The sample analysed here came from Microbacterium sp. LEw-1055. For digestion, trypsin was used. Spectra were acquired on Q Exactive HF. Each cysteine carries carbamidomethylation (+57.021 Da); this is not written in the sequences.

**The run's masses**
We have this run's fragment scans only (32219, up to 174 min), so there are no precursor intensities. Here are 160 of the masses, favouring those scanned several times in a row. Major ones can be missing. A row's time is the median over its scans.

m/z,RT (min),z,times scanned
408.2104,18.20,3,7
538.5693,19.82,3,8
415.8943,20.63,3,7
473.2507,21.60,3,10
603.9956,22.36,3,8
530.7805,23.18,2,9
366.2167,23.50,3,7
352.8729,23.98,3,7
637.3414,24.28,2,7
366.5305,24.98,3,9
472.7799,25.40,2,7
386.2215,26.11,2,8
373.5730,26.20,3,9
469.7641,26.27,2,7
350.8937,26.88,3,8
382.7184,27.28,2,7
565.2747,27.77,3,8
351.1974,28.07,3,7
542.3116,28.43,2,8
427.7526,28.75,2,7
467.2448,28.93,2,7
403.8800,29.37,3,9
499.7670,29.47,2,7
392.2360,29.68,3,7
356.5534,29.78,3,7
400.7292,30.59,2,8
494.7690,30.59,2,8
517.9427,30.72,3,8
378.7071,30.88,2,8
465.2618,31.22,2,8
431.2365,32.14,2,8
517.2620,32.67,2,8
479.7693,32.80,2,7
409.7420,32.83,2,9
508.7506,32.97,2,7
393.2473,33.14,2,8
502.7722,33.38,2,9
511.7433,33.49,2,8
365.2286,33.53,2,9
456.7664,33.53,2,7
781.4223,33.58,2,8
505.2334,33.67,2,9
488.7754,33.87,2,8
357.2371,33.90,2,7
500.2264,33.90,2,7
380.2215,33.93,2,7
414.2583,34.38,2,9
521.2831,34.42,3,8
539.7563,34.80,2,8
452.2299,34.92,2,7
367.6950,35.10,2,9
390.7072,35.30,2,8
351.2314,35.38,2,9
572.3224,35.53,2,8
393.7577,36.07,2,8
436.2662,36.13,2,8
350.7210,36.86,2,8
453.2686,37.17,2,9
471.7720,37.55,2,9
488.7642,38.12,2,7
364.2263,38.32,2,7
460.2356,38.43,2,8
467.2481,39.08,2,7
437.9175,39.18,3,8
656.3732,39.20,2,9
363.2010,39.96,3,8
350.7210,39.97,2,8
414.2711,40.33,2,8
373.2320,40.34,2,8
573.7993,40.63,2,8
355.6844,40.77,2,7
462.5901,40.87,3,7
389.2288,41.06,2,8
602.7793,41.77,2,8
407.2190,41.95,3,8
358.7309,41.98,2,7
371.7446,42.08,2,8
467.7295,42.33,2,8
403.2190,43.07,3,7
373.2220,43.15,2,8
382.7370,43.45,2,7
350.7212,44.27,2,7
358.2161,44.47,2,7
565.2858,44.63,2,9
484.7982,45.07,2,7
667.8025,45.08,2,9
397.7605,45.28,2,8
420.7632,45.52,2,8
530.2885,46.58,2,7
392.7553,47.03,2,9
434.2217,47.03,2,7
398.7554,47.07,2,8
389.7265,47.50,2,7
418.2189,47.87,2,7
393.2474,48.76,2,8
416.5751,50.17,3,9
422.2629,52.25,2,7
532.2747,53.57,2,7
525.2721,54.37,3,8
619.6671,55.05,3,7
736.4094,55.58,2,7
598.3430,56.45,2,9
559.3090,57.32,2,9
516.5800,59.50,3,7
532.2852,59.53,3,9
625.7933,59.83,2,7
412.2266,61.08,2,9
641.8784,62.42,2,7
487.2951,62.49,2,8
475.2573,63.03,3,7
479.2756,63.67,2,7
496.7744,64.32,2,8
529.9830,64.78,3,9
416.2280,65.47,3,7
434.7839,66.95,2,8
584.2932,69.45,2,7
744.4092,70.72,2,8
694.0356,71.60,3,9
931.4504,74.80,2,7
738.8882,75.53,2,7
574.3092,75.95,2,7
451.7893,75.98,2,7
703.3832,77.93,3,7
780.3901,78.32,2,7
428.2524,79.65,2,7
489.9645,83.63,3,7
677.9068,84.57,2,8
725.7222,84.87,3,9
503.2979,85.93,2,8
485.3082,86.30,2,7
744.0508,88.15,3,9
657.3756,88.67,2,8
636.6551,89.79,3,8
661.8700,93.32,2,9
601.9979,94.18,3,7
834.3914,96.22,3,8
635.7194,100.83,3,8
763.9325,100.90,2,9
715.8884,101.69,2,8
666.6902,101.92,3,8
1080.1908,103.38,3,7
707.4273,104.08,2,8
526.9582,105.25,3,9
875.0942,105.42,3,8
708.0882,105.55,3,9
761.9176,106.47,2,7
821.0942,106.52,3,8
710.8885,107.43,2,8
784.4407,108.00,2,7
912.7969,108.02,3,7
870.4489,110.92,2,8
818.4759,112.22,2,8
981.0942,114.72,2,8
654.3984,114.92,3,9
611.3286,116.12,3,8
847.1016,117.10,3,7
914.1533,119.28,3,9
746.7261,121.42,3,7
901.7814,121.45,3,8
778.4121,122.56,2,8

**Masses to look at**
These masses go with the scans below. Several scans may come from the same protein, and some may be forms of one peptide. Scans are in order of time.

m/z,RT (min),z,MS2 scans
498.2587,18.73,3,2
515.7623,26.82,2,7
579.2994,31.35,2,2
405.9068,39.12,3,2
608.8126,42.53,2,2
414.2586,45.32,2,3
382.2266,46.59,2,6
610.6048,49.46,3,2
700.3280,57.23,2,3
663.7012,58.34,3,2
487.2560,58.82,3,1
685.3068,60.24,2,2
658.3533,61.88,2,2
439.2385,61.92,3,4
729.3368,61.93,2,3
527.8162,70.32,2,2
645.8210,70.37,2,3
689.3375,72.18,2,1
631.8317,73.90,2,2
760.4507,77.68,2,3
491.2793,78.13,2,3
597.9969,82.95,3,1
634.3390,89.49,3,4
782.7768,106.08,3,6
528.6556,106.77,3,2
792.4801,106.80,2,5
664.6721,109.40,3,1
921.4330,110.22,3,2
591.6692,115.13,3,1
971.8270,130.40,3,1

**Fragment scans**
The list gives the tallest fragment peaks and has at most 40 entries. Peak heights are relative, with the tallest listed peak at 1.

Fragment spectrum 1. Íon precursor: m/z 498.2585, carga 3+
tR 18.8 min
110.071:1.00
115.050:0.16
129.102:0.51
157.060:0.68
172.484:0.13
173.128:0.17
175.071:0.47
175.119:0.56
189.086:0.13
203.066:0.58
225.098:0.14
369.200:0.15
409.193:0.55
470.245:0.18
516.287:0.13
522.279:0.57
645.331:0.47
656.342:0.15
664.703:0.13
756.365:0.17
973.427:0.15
Plausible peptides:
  HRDLPTQENNIR | fairly high
What each peak is:
175.12  y1
516.29  y4
645.33  y5
409.19  b3
522.28  b4
756.37  y6-NH3
110.07  imm H
Likely also present: SDDTVDSDSVTHGR (3+, m/z 497.55): b2 203.07, y3 369.20, y4 470.25, y6 656.34, y9 973.43

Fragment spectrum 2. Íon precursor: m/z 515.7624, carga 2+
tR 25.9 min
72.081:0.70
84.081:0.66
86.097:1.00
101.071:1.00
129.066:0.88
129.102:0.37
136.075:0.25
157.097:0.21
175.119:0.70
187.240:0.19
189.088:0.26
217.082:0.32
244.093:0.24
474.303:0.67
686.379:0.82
Plausible peptides:
  GADTPDTVVR | high
What each peak is:
175.12  y1
474.30  y4
686.38  y6
129.07  b2
244.09  b3
101.07  a2
189.09  int(DT-CO)
217.08  int(DT)
72.08  imm V

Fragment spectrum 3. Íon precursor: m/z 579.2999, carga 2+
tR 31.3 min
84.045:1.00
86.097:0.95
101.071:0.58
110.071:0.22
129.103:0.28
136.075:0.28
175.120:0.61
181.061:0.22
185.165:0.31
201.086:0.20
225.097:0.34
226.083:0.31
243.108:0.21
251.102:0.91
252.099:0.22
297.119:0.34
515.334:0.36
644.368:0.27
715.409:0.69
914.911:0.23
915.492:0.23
Plausible peptides:
  QNAEAEQVLR | high
What each peak is:
175.12  y1
515.33  y4
644.37  y5
715.41  y6
915.49  y8
243.11  b2
225.10  b2-H2O
226.08  b2-NH3
297.12  b3-NH3
101.07  a1
201.09  int(AE)
84.05  imm E-H2O
86.10  imm L/I

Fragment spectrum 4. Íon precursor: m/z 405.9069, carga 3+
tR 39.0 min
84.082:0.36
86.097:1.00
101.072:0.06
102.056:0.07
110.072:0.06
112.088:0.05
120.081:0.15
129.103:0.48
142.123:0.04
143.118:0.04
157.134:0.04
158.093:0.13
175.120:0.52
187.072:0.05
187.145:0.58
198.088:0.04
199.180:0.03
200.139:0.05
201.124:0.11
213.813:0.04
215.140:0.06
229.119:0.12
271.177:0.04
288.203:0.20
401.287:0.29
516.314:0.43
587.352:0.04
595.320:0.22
Plausible peptides:
  AKLTNTADLIR | high
What each peak is:
175.12  y1
288.20  y2
401.29  y3
516.31  y4
587.35  y5
200.14  b2
158.09  y1-NH3
271.18  y2-NH3
187.07  int(AD)
187.15  int(LT-CO)
201.12  int(DL-CO)
215.14  int(LT)
229.12  int(DL)
84.08  imm K-NH3
86.10  imm L/I
112.09  imm R-NH3

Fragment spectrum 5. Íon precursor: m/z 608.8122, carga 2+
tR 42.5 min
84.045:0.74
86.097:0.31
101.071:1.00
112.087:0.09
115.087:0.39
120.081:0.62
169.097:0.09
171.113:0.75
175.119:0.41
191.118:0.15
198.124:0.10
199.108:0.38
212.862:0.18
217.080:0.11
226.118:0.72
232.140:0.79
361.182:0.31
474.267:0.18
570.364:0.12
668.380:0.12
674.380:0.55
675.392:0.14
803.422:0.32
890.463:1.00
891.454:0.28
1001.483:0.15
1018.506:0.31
Plausible peptides:
  TPQSESLLEGR | high
What each peak is:
175.12  y1
232.14  y2
361.18  y3
474.27  y4
674.38  y6
803.42  y7
890.46  y8
1018.51  y9
199.11  b2
1001.48  y9-NH3
171.11  a2
198.12  int(PQ-CO)
217.08  int(SE)
226.12  int(PQ)
84.05  imm E-H2O
86.10  imm L/I
101.07  imm Q
112.09  imm R-NH3

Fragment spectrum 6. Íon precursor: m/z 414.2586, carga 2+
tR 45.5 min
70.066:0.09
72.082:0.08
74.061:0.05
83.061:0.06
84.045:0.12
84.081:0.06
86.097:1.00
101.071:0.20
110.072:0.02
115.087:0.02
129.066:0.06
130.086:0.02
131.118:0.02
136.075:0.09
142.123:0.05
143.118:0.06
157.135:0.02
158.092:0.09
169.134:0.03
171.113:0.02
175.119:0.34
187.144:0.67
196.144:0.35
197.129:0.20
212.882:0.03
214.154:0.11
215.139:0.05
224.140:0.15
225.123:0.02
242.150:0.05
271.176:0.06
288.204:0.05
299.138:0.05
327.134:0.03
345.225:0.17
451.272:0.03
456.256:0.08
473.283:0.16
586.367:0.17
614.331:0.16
Plausible peptides:
  QLLQGIR | high
What each peak is:
175.12  y1
288.20  y2
345.23  y3
473.28  y4
586.37  y5
242.15  b2
158.09  y1-NH3
271.18  y2-NH3
456.26  y4-NH3
224.14  b2-H2O
225.12  b2-NH3
101.07  a1
214.15  a2
143.12  int(GI-CO)
171.11  int(GI)
84.05  imm Q-NH3
86.10  imm L/I

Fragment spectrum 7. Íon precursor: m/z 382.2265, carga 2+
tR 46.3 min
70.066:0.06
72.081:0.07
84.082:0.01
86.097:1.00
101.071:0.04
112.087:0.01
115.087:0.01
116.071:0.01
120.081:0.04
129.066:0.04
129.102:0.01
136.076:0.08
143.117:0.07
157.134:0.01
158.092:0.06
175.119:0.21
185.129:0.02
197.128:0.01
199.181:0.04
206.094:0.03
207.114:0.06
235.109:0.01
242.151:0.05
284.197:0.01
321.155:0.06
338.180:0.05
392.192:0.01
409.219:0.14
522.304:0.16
Plausible peptides:
  AGLLAYR | medium
What each peak is:
175.12  y1
338.18  y2
409.22  y3
522.30  y4
129.07  b2
242.15  b3
158.09  y1-NH3
321.16  y2-NH3
392.19  y3-NH3
101.07  a2
157.13  int(LA-CO)
185.13  int(LA)
207.11  int(AY-CO)
235.11  int(AY)
284.20  int(GLL)
86.10  imm L/I
112.09  imm R-NH3
136.08  imm Y

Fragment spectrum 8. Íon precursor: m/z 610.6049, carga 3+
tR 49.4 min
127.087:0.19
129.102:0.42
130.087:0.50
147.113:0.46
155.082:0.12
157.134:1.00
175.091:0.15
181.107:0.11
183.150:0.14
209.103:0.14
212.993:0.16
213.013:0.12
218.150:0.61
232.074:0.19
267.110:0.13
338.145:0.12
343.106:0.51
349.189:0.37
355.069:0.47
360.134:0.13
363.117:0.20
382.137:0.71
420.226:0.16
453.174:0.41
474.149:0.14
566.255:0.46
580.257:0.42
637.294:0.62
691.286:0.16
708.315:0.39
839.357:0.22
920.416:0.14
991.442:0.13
Plausible peptides:
  AIDEHAPDAAMQCAMAK | high
What each peak is:
147.11  y1
218.15  y2
349.19  y3
420.23  y4
580.26  y5
708.32  y6
839.36  y7
566.26  b5
637.29  b6
920.42  b9
991.44  b10
129.10  y1-H2O
130.09  y1-NH3
691.29  y6-NH3
157.13  a2
181.11  int(HA-CO)
209.10  int(HA)
232.07  int(CA)
267.11  int(EH)
338.15  int(EHA)
360.13  int(QCA)
363.12  int(CAM)
382.14  int(DEH)
453.17  int(DEHA)

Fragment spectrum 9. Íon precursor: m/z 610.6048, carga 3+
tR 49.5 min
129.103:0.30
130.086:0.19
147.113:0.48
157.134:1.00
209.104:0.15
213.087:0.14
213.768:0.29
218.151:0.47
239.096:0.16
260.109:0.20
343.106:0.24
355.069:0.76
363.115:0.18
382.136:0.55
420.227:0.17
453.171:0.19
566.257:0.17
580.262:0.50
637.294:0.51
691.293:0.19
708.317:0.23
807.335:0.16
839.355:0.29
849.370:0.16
The same precursor as scan 8 and at about the same time. Recurring here: that scan's b5, b6, y1, y2, y4, y5, y6 and y7.
Plausible peptides:
  AIDEHAPDAAMQCAMAK | high
What each peak is:
147.11  y1
218.15  y2
420.23  y4
580.26  y5
708.32  y6
839.36  y7
566.26  b5
637.29  b6
849.37  b8
129.10  y1-H2O
130.09  y1-NH3
691.29  y6-NH3
157.13  a2
209.10  int(HA)
213.09  int(PD)
363.12  int(CAM)
382.14  int(DEH)
453.17  int(DEHA)

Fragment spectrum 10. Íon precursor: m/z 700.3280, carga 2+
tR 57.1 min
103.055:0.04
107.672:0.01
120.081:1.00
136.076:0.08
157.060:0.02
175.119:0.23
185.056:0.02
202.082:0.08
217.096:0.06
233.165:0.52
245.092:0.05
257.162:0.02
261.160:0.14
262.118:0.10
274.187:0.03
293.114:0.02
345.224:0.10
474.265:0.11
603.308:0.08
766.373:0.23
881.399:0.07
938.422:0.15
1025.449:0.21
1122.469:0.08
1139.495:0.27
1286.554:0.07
Plausible peptides:
  IFNSGDYEEAVR | high
What each peak is:
175.12  y1
274.19  y2
345.22  y3
474.27  y4
603.31  y5
766.37  y6
881.40  y7
938.42  y8
1025.45  y9
1139.50  y10
1286.55  y11
261.16  b2
257.16  y2-NH3
1122.47  y10-NH3
233.17  a2
202.08  int(NS)
262.12  int(FN)
293.11  int(YE)
120.08  imm F
136.08  imm Y

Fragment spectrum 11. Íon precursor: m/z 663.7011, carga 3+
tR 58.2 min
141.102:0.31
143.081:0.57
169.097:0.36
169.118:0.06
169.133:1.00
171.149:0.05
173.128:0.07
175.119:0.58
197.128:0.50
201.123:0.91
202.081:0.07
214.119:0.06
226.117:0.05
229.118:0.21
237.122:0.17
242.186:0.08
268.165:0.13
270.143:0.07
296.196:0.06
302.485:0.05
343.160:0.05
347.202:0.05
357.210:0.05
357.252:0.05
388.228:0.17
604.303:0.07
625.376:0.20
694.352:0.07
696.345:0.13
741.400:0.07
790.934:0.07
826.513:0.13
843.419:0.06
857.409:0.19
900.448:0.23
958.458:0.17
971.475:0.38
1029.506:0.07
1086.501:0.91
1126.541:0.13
Plausible peptides:
  AAAPVVGEVVAERDVHLTR | low
What each peak is:
175.12  y1
625.38  y5
143.08  b2
214.12  b3

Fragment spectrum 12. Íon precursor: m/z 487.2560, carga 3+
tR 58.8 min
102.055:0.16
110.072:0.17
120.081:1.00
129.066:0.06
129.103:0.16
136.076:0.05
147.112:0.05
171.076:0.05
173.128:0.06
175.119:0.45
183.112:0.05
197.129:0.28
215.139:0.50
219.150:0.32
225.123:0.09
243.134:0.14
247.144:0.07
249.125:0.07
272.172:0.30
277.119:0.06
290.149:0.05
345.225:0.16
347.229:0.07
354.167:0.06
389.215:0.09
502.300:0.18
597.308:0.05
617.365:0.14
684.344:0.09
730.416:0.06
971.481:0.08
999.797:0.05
Plausible peptides:
  VFEISTVSHDGLR | high
What each peak is:
175.12  y1
345.23  y3
597.31  y5
684.34  y6
971.48  y9
247.14  b2
219.15  a2
215.14  int(EI-CO)
225.12  int(EI-H2O)
243.13  int(EI)
249.13  int(FE-CO)
277.12  int(FE)
102.06  imm E
110.07  imm H
120.08  imm F

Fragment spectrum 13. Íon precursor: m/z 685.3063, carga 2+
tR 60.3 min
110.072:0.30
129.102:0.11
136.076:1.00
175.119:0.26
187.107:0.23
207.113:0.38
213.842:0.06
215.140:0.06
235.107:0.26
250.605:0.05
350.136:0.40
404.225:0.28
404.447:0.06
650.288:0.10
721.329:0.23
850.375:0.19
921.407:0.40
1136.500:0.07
Plausible peptides:
  YADVAEAMDAASR | high
What each peak is:
175.12  y1
404.23  y4
650.29  y6
721.33  y7
850.38  y8
921.41  y9
235.11  b2
350.14  b3
207.11  a2
136.08  imm Y

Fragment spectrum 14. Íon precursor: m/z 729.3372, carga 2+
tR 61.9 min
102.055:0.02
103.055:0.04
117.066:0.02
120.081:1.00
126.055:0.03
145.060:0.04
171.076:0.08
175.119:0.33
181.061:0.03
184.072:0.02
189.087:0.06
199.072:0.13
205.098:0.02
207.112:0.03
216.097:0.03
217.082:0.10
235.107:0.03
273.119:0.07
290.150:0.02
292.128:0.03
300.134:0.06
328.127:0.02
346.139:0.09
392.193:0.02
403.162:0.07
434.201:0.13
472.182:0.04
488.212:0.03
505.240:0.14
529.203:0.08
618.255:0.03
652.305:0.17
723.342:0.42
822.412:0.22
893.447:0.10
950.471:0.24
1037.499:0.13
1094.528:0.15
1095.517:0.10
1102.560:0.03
Plausible peptides:
  ESFGSGAVAFAGSDR | high
What each peak is:
175.12  y1
290.15  y2
434.20  y4
505.24  y5
652.31  y6
723.34  y7
822.41  y8
893.45  y9
950.47  y10
1037.50  y11
1094.53  y12
217.08  b2
273.12  y2-NH3
488.21  y5-NH3
199.07  b2-H2O
346.14  b3-H2O
403.16  b4-H2O
618.26  b7-H2O
102.06  a1
189.09  a2
117.07  int(GS-CO)
145.06  int(GS)
205.10  int(FG)
207.11  int(SF-CO)
216.10  int(SGA)
235.11  int(SF)
292.13  int(SFG)
120.08  imm F

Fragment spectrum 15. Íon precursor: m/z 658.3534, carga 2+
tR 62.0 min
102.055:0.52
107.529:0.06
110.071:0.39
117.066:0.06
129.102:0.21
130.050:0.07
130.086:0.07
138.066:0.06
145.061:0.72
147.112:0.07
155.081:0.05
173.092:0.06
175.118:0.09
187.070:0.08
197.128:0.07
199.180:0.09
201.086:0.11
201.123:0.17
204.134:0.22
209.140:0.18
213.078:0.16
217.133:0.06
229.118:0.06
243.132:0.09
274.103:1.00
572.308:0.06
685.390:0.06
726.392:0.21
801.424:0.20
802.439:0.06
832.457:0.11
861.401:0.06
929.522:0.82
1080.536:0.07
Plausible peptides:
  SGELPFLRPDGK | high
What each peak is:
147.11  y1
204.13  y2
572.31  y5
685.39  y6
832.46  y7
929.52  y8
145.06  b2
274.10  b3
129.10  y1-H2O
130.09  y1-NH3
726.39  b7-H2O
117.07  a2
187.07  int(GE)
243.13  int(EL)
102.06  imm E

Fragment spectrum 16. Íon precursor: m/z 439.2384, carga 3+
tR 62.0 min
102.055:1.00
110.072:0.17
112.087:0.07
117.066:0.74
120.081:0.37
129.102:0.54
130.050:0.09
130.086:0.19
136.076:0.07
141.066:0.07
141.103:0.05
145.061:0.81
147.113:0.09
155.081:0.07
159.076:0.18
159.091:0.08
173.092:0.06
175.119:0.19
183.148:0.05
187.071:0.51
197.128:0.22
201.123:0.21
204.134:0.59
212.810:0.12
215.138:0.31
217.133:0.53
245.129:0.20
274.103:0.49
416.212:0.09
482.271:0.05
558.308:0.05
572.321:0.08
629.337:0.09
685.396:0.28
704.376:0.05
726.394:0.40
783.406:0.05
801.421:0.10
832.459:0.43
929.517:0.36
The same neutral mass as scan 15, at another charge and at about the same time. Recurring here: scan 15's b2, b3, y1, y2, y5, y6, y7 and y8.
Plausible peptides:
  SGELPFLRPDGK | high
What each peak is:
147.11  y1
204.13  y2
416.21  y4
572.32  y5
685.40  y6
832.46  y7
929.52  y8
145.06  b2
274.10  b3
129.10  y1-H2O
130.09  y1-NH3
726.39  b7-H2O
117.07  a2
159.08  int(GE-CO)
187.07  int(GE)
217.13  int(PF-CO)
245.13  int(PF)
482.27  int(LRPD)
102.06  imm E
112.09  imm R-NH3
120.08  imm F

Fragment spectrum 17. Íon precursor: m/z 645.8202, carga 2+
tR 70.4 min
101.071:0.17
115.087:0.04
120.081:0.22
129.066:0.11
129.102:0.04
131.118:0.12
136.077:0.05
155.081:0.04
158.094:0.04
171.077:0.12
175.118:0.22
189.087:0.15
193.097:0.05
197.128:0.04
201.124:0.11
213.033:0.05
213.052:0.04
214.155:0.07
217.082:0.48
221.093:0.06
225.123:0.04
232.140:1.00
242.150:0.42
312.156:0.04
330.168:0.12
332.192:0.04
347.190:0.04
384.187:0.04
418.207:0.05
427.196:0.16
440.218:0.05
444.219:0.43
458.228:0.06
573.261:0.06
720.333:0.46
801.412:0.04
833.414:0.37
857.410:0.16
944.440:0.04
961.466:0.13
Plausible peptides:
  TDIQIFEPDGR | high
What each peak is:
175.12  y1
232.14  y2
444.22  y4
573.26  y5
720.33  y6
833.41  y7
961.47  y8
217.08  b2
330.17  b3
458.23  b4
158.09  y1-NH3
427.20  y4-NH3
944.44  y8-NH3
312.16  b3-H2O
440.22  b4-H2O
189.09  a2
214.16  int(IQ-CO)
242.15  int(IQ)
101.07  imm Q
120.08  imm F

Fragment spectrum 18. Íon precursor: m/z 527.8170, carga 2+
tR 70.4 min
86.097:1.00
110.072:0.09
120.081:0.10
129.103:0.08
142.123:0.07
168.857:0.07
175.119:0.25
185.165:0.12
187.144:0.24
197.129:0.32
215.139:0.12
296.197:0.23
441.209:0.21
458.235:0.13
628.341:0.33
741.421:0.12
Plausible peptides:
  LTVIGLPGER | high
What each peak is:
175.12  y1
458.24  y4
628.34  y6
741.42  y7
215.14  b2
441.21  y4-NH3
197.13  b2-H2O
296.20  b3-H2O
187.14  a2
86.10  imm L/I

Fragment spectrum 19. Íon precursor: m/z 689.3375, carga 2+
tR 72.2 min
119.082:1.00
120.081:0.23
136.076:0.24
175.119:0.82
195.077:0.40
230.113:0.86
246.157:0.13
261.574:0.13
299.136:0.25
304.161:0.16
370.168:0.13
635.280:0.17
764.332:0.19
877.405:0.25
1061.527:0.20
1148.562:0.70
Plausible peptides:
  TQSALLEAMEER | high
What each peak is:
175.12  y1
304.16  y2
635.28  y5
764.33  y6
877.41  y7
1061.53  y9
1148.56  y10
230.11  b2
299.14  b3-H2O
370.17  b4-H2O

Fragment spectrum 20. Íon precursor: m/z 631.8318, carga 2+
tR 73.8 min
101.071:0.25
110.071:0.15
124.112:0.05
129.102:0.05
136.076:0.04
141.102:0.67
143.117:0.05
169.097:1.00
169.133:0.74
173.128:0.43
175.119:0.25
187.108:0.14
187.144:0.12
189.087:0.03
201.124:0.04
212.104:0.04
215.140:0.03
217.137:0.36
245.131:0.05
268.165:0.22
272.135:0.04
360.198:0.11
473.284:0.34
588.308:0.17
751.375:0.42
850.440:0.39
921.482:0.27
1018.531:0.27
Plausible peptides:
  LMPAVYDLANR | high
What each peak is:
175.12  y1
360.20  y3
473.28  y4
588.31  y5
751.38  y6
850.44  y7
921.48  y8
1018.53  y9
245.13  b2
272.14  y2-NH3
217.14  a2
141.10  int(PA-CO)
169.10  int(PA)
268.17  int(PAV)
136.08  imm Y

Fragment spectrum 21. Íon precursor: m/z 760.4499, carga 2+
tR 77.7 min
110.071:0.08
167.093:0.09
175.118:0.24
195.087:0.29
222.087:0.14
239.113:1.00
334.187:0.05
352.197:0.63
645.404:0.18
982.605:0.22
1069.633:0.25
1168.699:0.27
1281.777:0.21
Plausible peptides:
  THLVSPLVAAATAIR | fairly high
What each peak is:
175.12  y1
982.61  y10
1069.63  y11
1168.70  y12
1281.78  y13
239.11  b2
352.20  b3
334.19  b3-H2O
110.07  imm H

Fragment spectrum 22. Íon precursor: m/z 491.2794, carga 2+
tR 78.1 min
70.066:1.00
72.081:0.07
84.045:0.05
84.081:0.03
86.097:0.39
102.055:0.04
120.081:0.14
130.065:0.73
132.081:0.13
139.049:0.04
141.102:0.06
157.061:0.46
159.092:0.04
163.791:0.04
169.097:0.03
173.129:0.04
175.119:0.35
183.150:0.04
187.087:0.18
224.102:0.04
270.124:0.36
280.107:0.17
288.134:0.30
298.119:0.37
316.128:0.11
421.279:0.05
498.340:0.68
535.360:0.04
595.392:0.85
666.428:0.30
Plausible peptides:
  EWAPPLLR | high
What each peak is:
175.12  y1
498.34  y4
595.39  y5
666.43  y6
316.13  b2
298.12  b2-H2O
102.06  a1
288.13  a2
141.10  int(AP-CO)
169.10  int(AP)
421.28  int(PPLL)
70.07  imm P
84.05  imm E-H2O
86.10  imm L/I
159.09  imm W

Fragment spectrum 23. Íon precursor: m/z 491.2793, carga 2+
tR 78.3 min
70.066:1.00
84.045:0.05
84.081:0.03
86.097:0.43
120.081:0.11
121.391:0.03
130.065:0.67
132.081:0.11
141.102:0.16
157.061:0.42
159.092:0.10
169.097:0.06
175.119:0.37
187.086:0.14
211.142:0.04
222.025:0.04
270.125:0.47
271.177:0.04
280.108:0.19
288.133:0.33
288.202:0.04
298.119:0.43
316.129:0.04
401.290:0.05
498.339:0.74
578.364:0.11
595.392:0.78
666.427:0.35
Same precursor as scan 22 and at about the same time. Recurring here: that scan's b2, y1, y4, y5 and y6.
Plausible peptides:
  EWAPPLLR | high
What each peak is:
175.12  y1
288.20  y2
401.29  y3
498.34  y4
595.39  y5
666.43  y6
316.13  b2
271.18  y2-NH3
578.36  y5-NH3
298.12  b2-H2O
288.13  a2
141.10  int(AP-CO)
169.10  int(AP)
211.14  int(PL)
70.07  imm P
84.05  imm E-H2O
86.10  imm L/I
159.09  imm W

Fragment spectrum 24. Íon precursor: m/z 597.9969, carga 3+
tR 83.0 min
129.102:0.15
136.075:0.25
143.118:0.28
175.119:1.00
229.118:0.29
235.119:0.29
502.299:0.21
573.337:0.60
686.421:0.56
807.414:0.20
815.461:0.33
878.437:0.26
Plausible peptides:
  PHTFPVAGAVELAVVER | high
What each peak is:
175.12  y1
502.30  y4
573.34  y5
686.42  y6
815.46  y7
235.12  b2
807.41  b8
229.12  int(VE)

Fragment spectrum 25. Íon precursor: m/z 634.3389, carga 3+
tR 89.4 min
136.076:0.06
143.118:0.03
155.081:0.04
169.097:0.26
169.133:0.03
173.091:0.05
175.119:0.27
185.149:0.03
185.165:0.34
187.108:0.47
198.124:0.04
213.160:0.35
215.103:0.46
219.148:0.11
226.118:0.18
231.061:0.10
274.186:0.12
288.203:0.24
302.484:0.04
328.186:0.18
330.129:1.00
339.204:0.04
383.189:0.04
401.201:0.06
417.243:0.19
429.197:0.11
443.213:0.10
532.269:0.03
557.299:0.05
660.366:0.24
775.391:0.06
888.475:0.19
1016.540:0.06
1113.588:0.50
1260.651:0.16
Plausible peptides:
  VDDVIVFPQLDKDELR | high
What each peak is:
175.12  y1
288.20  y2
417.24  y3
532.27  y4
660.37  y5
775.39  y6
888.48  y7
1016.54  y8
1113.59  y9
557.30  y9^2
1260.65  y10
215.10  b2
330.13  b3
429.20  b4
187.11  a2
401.20  a4
185.17  int(VI-CO)
198.12  int(PQ-CO)
213.16  int(VI)
226.12  int(PQ)
231.06  int(DD)
328.19  int(DVI)
339.20  int(PQL)
443.21  int(DDVI)

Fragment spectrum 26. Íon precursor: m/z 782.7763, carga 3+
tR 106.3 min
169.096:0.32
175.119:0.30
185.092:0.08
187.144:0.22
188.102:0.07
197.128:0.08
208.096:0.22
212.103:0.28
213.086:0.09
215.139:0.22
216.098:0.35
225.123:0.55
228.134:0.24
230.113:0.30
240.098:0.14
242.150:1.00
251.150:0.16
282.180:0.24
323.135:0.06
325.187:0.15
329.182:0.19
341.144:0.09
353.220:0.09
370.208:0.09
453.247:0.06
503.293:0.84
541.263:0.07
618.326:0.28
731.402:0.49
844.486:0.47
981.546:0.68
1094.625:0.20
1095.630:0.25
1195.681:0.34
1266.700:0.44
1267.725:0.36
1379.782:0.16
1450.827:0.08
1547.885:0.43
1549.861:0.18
Plausible peptides:
  LQQTLNTPALATLHLLDSQLR | high
What each peak is:
175.12  y1
503.29  y4
618.33  y5
731.40  y6
844.49  y7
981.55  y8
1094.63  y9
1195.68  y10
1266.70  y11
1379.78  y12
1450.83  y13
1547.89  y14
242.15  b2
370.21  b3
225.12  b2-NH3
453.25  b4-H2O
169.10  int(PA)
187.14  int(TL-CO)
188.10  int(NT-CO)
197.13  int(TL-H2O)
212.10  int(QT-H2O)
215.14  int(TL)
216.10  int(NT)
228.13  int(LN)
230.11  int(QT)
251.15  int(LH)
282.18  int(PAL)
329.18  int(TLN)
353.22  int(PALA)
1095.63  y9 iso1

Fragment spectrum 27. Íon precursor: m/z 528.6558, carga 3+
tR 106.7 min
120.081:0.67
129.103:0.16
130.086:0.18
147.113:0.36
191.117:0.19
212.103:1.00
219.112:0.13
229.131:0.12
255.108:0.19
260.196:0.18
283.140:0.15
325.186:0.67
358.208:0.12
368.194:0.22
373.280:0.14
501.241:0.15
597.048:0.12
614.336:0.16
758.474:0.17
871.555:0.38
Plausible peptides:
  FAAPNLVLGNTILLK | high
What each peak is:
147.11  y1
260.20  y2
373.28  y3
758.47  y7
871.56  y8
219.11  b2
501.24  b5
129.10  y1-H2O
130.09  y1-NH3
191.12  a2
212.10  int(PN)
283.14  int(APN)
325.19  int(PNL)
120.08  imm F

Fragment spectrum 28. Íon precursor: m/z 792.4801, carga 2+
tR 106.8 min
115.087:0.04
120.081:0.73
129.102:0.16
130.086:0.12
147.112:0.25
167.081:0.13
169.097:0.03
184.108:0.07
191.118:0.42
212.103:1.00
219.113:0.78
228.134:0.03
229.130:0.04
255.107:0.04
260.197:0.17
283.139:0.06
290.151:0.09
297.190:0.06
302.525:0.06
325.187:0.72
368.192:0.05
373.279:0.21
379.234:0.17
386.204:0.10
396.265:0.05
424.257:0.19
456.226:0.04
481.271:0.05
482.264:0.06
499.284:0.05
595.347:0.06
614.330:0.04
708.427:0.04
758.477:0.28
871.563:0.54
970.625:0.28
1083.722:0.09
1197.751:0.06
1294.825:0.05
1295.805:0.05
Same neutral mass as scan 27, at another charge and at about the same time. The peaks in common include that scan's b2, y1, y2, y3, y7 and y8.
Plausible peptides:
  FAAPNLVLGNTILLK | high
What each peak is:
147.11  y1
260.20  y2
373.28  y3
758.48  y7
871.56  y8
970.63  y9
1083.72  y10
1197.75  y11
1294.83  y12
219.11  b2
290.15  b3
614.33  b6
129.10  y1-H2O
130.09  y1-NH3
191.12  a2
169.10  int(AP)
184.11  int(PN-CO)
212.10  int(PN)
228.13  int(NL)
283.14  int(APN)
325.19  int(PNL)
386.20  int(LGNT)
424.26  int(PNLV)
120.08  imm F

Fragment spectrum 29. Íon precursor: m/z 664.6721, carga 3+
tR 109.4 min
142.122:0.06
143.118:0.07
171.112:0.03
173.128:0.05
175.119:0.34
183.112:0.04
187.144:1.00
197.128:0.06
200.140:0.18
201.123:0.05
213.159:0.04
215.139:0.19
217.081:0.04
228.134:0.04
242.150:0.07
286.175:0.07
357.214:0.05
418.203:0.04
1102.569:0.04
Plausible peptides:
  TIAAVISEELDEFRQDR | fairly high
What each peak is:
175.12  y1
418.20  y3
215.14  b2
286.18  b3
357.21  b4
197.13  b2-H2O
187.14  a2
143.12  int(AV-CO)
171.11  int(AV)
173.13  int(IS-CO)
183.11  int(IS-H2O)
201.12  int(IS)
213.16  int(VI)
217.08  int(SE)
242.15  int(AAV)

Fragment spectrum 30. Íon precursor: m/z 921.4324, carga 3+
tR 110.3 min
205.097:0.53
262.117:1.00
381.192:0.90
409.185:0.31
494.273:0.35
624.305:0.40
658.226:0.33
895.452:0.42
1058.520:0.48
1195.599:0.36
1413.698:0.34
Plausible peptides:
  GFGFIAPDDGSADVFAHYSAIAASGYR | fairly high
What each peak is:
624.31  y6
895.45  y9
1058.52  y10
1195.60  y11
1413.70  y13
205.10  b2
262.12  b3
409.19  b4
381.19  a4

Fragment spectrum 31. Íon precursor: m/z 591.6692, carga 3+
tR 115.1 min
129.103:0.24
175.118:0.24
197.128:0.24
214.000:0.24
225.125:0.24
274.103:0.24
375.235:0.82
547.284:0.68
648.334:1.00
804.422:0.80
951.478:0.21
Plausible peptides:
  IAGPSALVIFGVTGDLSR | fairly high
What each peak is:
175.12  y1
375.24  y3
547.28  y5
648.33  y6
804.42  y8
951.48  y9
274.10  int(TGD)

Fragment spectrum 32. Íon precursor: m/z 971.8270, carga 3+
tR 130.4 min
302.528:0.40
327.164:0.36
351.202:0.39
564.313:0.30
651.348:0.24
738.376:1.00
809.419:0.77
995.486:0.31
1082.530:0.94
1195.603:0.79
Plausible peptides:
  STFNNTIVSITDPTGAVISWASSGGVGFK | fairly high
What each peak is:
351.20  y3
564.31  y6
651.35  y7
738.38  y8
809.42  y9
995.49  y10
1082.53  y11
1195.60  y12
327.16  int(PTGA)

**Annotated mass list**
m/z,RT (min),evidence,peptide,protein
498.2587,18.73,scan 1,HRDLPTQENNIR,-
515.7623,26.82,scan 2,GADTPDTVVR,-
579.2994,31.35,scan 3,QNAEAEQVLR,-
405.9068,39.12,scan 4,AKLTNTADLIR,Ribonucleoside-diphosphate reductase subunit beta (A0A4Y3QLH7)
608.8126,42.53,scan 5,TPQSESLLEGR,-
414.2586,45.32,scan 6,QLLQGIR,zwf
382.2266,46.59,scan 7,AGLLAYR (uncertain),-
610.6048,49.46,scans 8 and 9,AIDEHAPDAAMQCAMAK,-
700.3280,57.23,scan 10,IFNSGDYEEAVR,-
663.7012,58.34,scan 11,AAAPVVGEVVAERDVHLTR (uncertain),-
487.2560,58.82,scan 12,VFEISTVSHDGLR,-
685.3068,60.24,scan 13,YADVAEAMDAASR,-
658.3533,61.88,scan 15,SGELPFLRPDGK,-
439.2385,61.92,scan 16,SGELPFLRPDGK,-
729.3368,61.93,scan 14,ESFGSGAVAFAGSDR,-
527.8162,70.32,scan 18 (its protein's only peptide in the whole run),LTVIGLPGER,WYL domain-containing protein (A0A2T7WIF1) (rests on one peptide)
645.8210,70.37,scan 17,TDIQIFEPDGR,-
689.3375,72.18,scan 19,TQSALLEAMEER,-
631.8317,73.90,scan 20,LMPAVYDLANR,zwf
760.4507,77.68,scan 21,THLVSPLVAAATAIR,leuC
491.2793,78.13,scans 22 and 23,EWAPPLLR,-
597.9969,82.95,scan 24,PHTFPVAGAVELAVVER,-
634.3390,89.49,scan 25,VDDVIVFPQLDKDELR,-
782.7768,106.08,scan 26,LQQTLNTPALATLHLLDSQLR,-
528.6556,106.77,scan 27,FAAPNLVLGNTILLK,-
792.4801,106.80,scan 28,FAAPNLVLGNTILLK,-
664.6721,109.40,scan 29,TIAAVISEELDEFRQDR,-
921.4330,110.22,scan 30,GFGFIAPDDGSADVFAHYSAIAASGYR,-
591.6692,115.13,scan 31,IAGPSALVIFGVTGDLSR,zwf
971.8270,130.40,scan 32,STFNNTIVSITDPTGAVISWASSGGVGFK,-

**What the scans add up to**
- Scans 6, 20 and 31: 3 peptides of Glucose-6-phosphate dehydrogenase (zwf, A0ACD4BAP3, Microbacterium maritypicum). These scans cover residues 23-40, 43-53 and 98-104 of its 516 residues.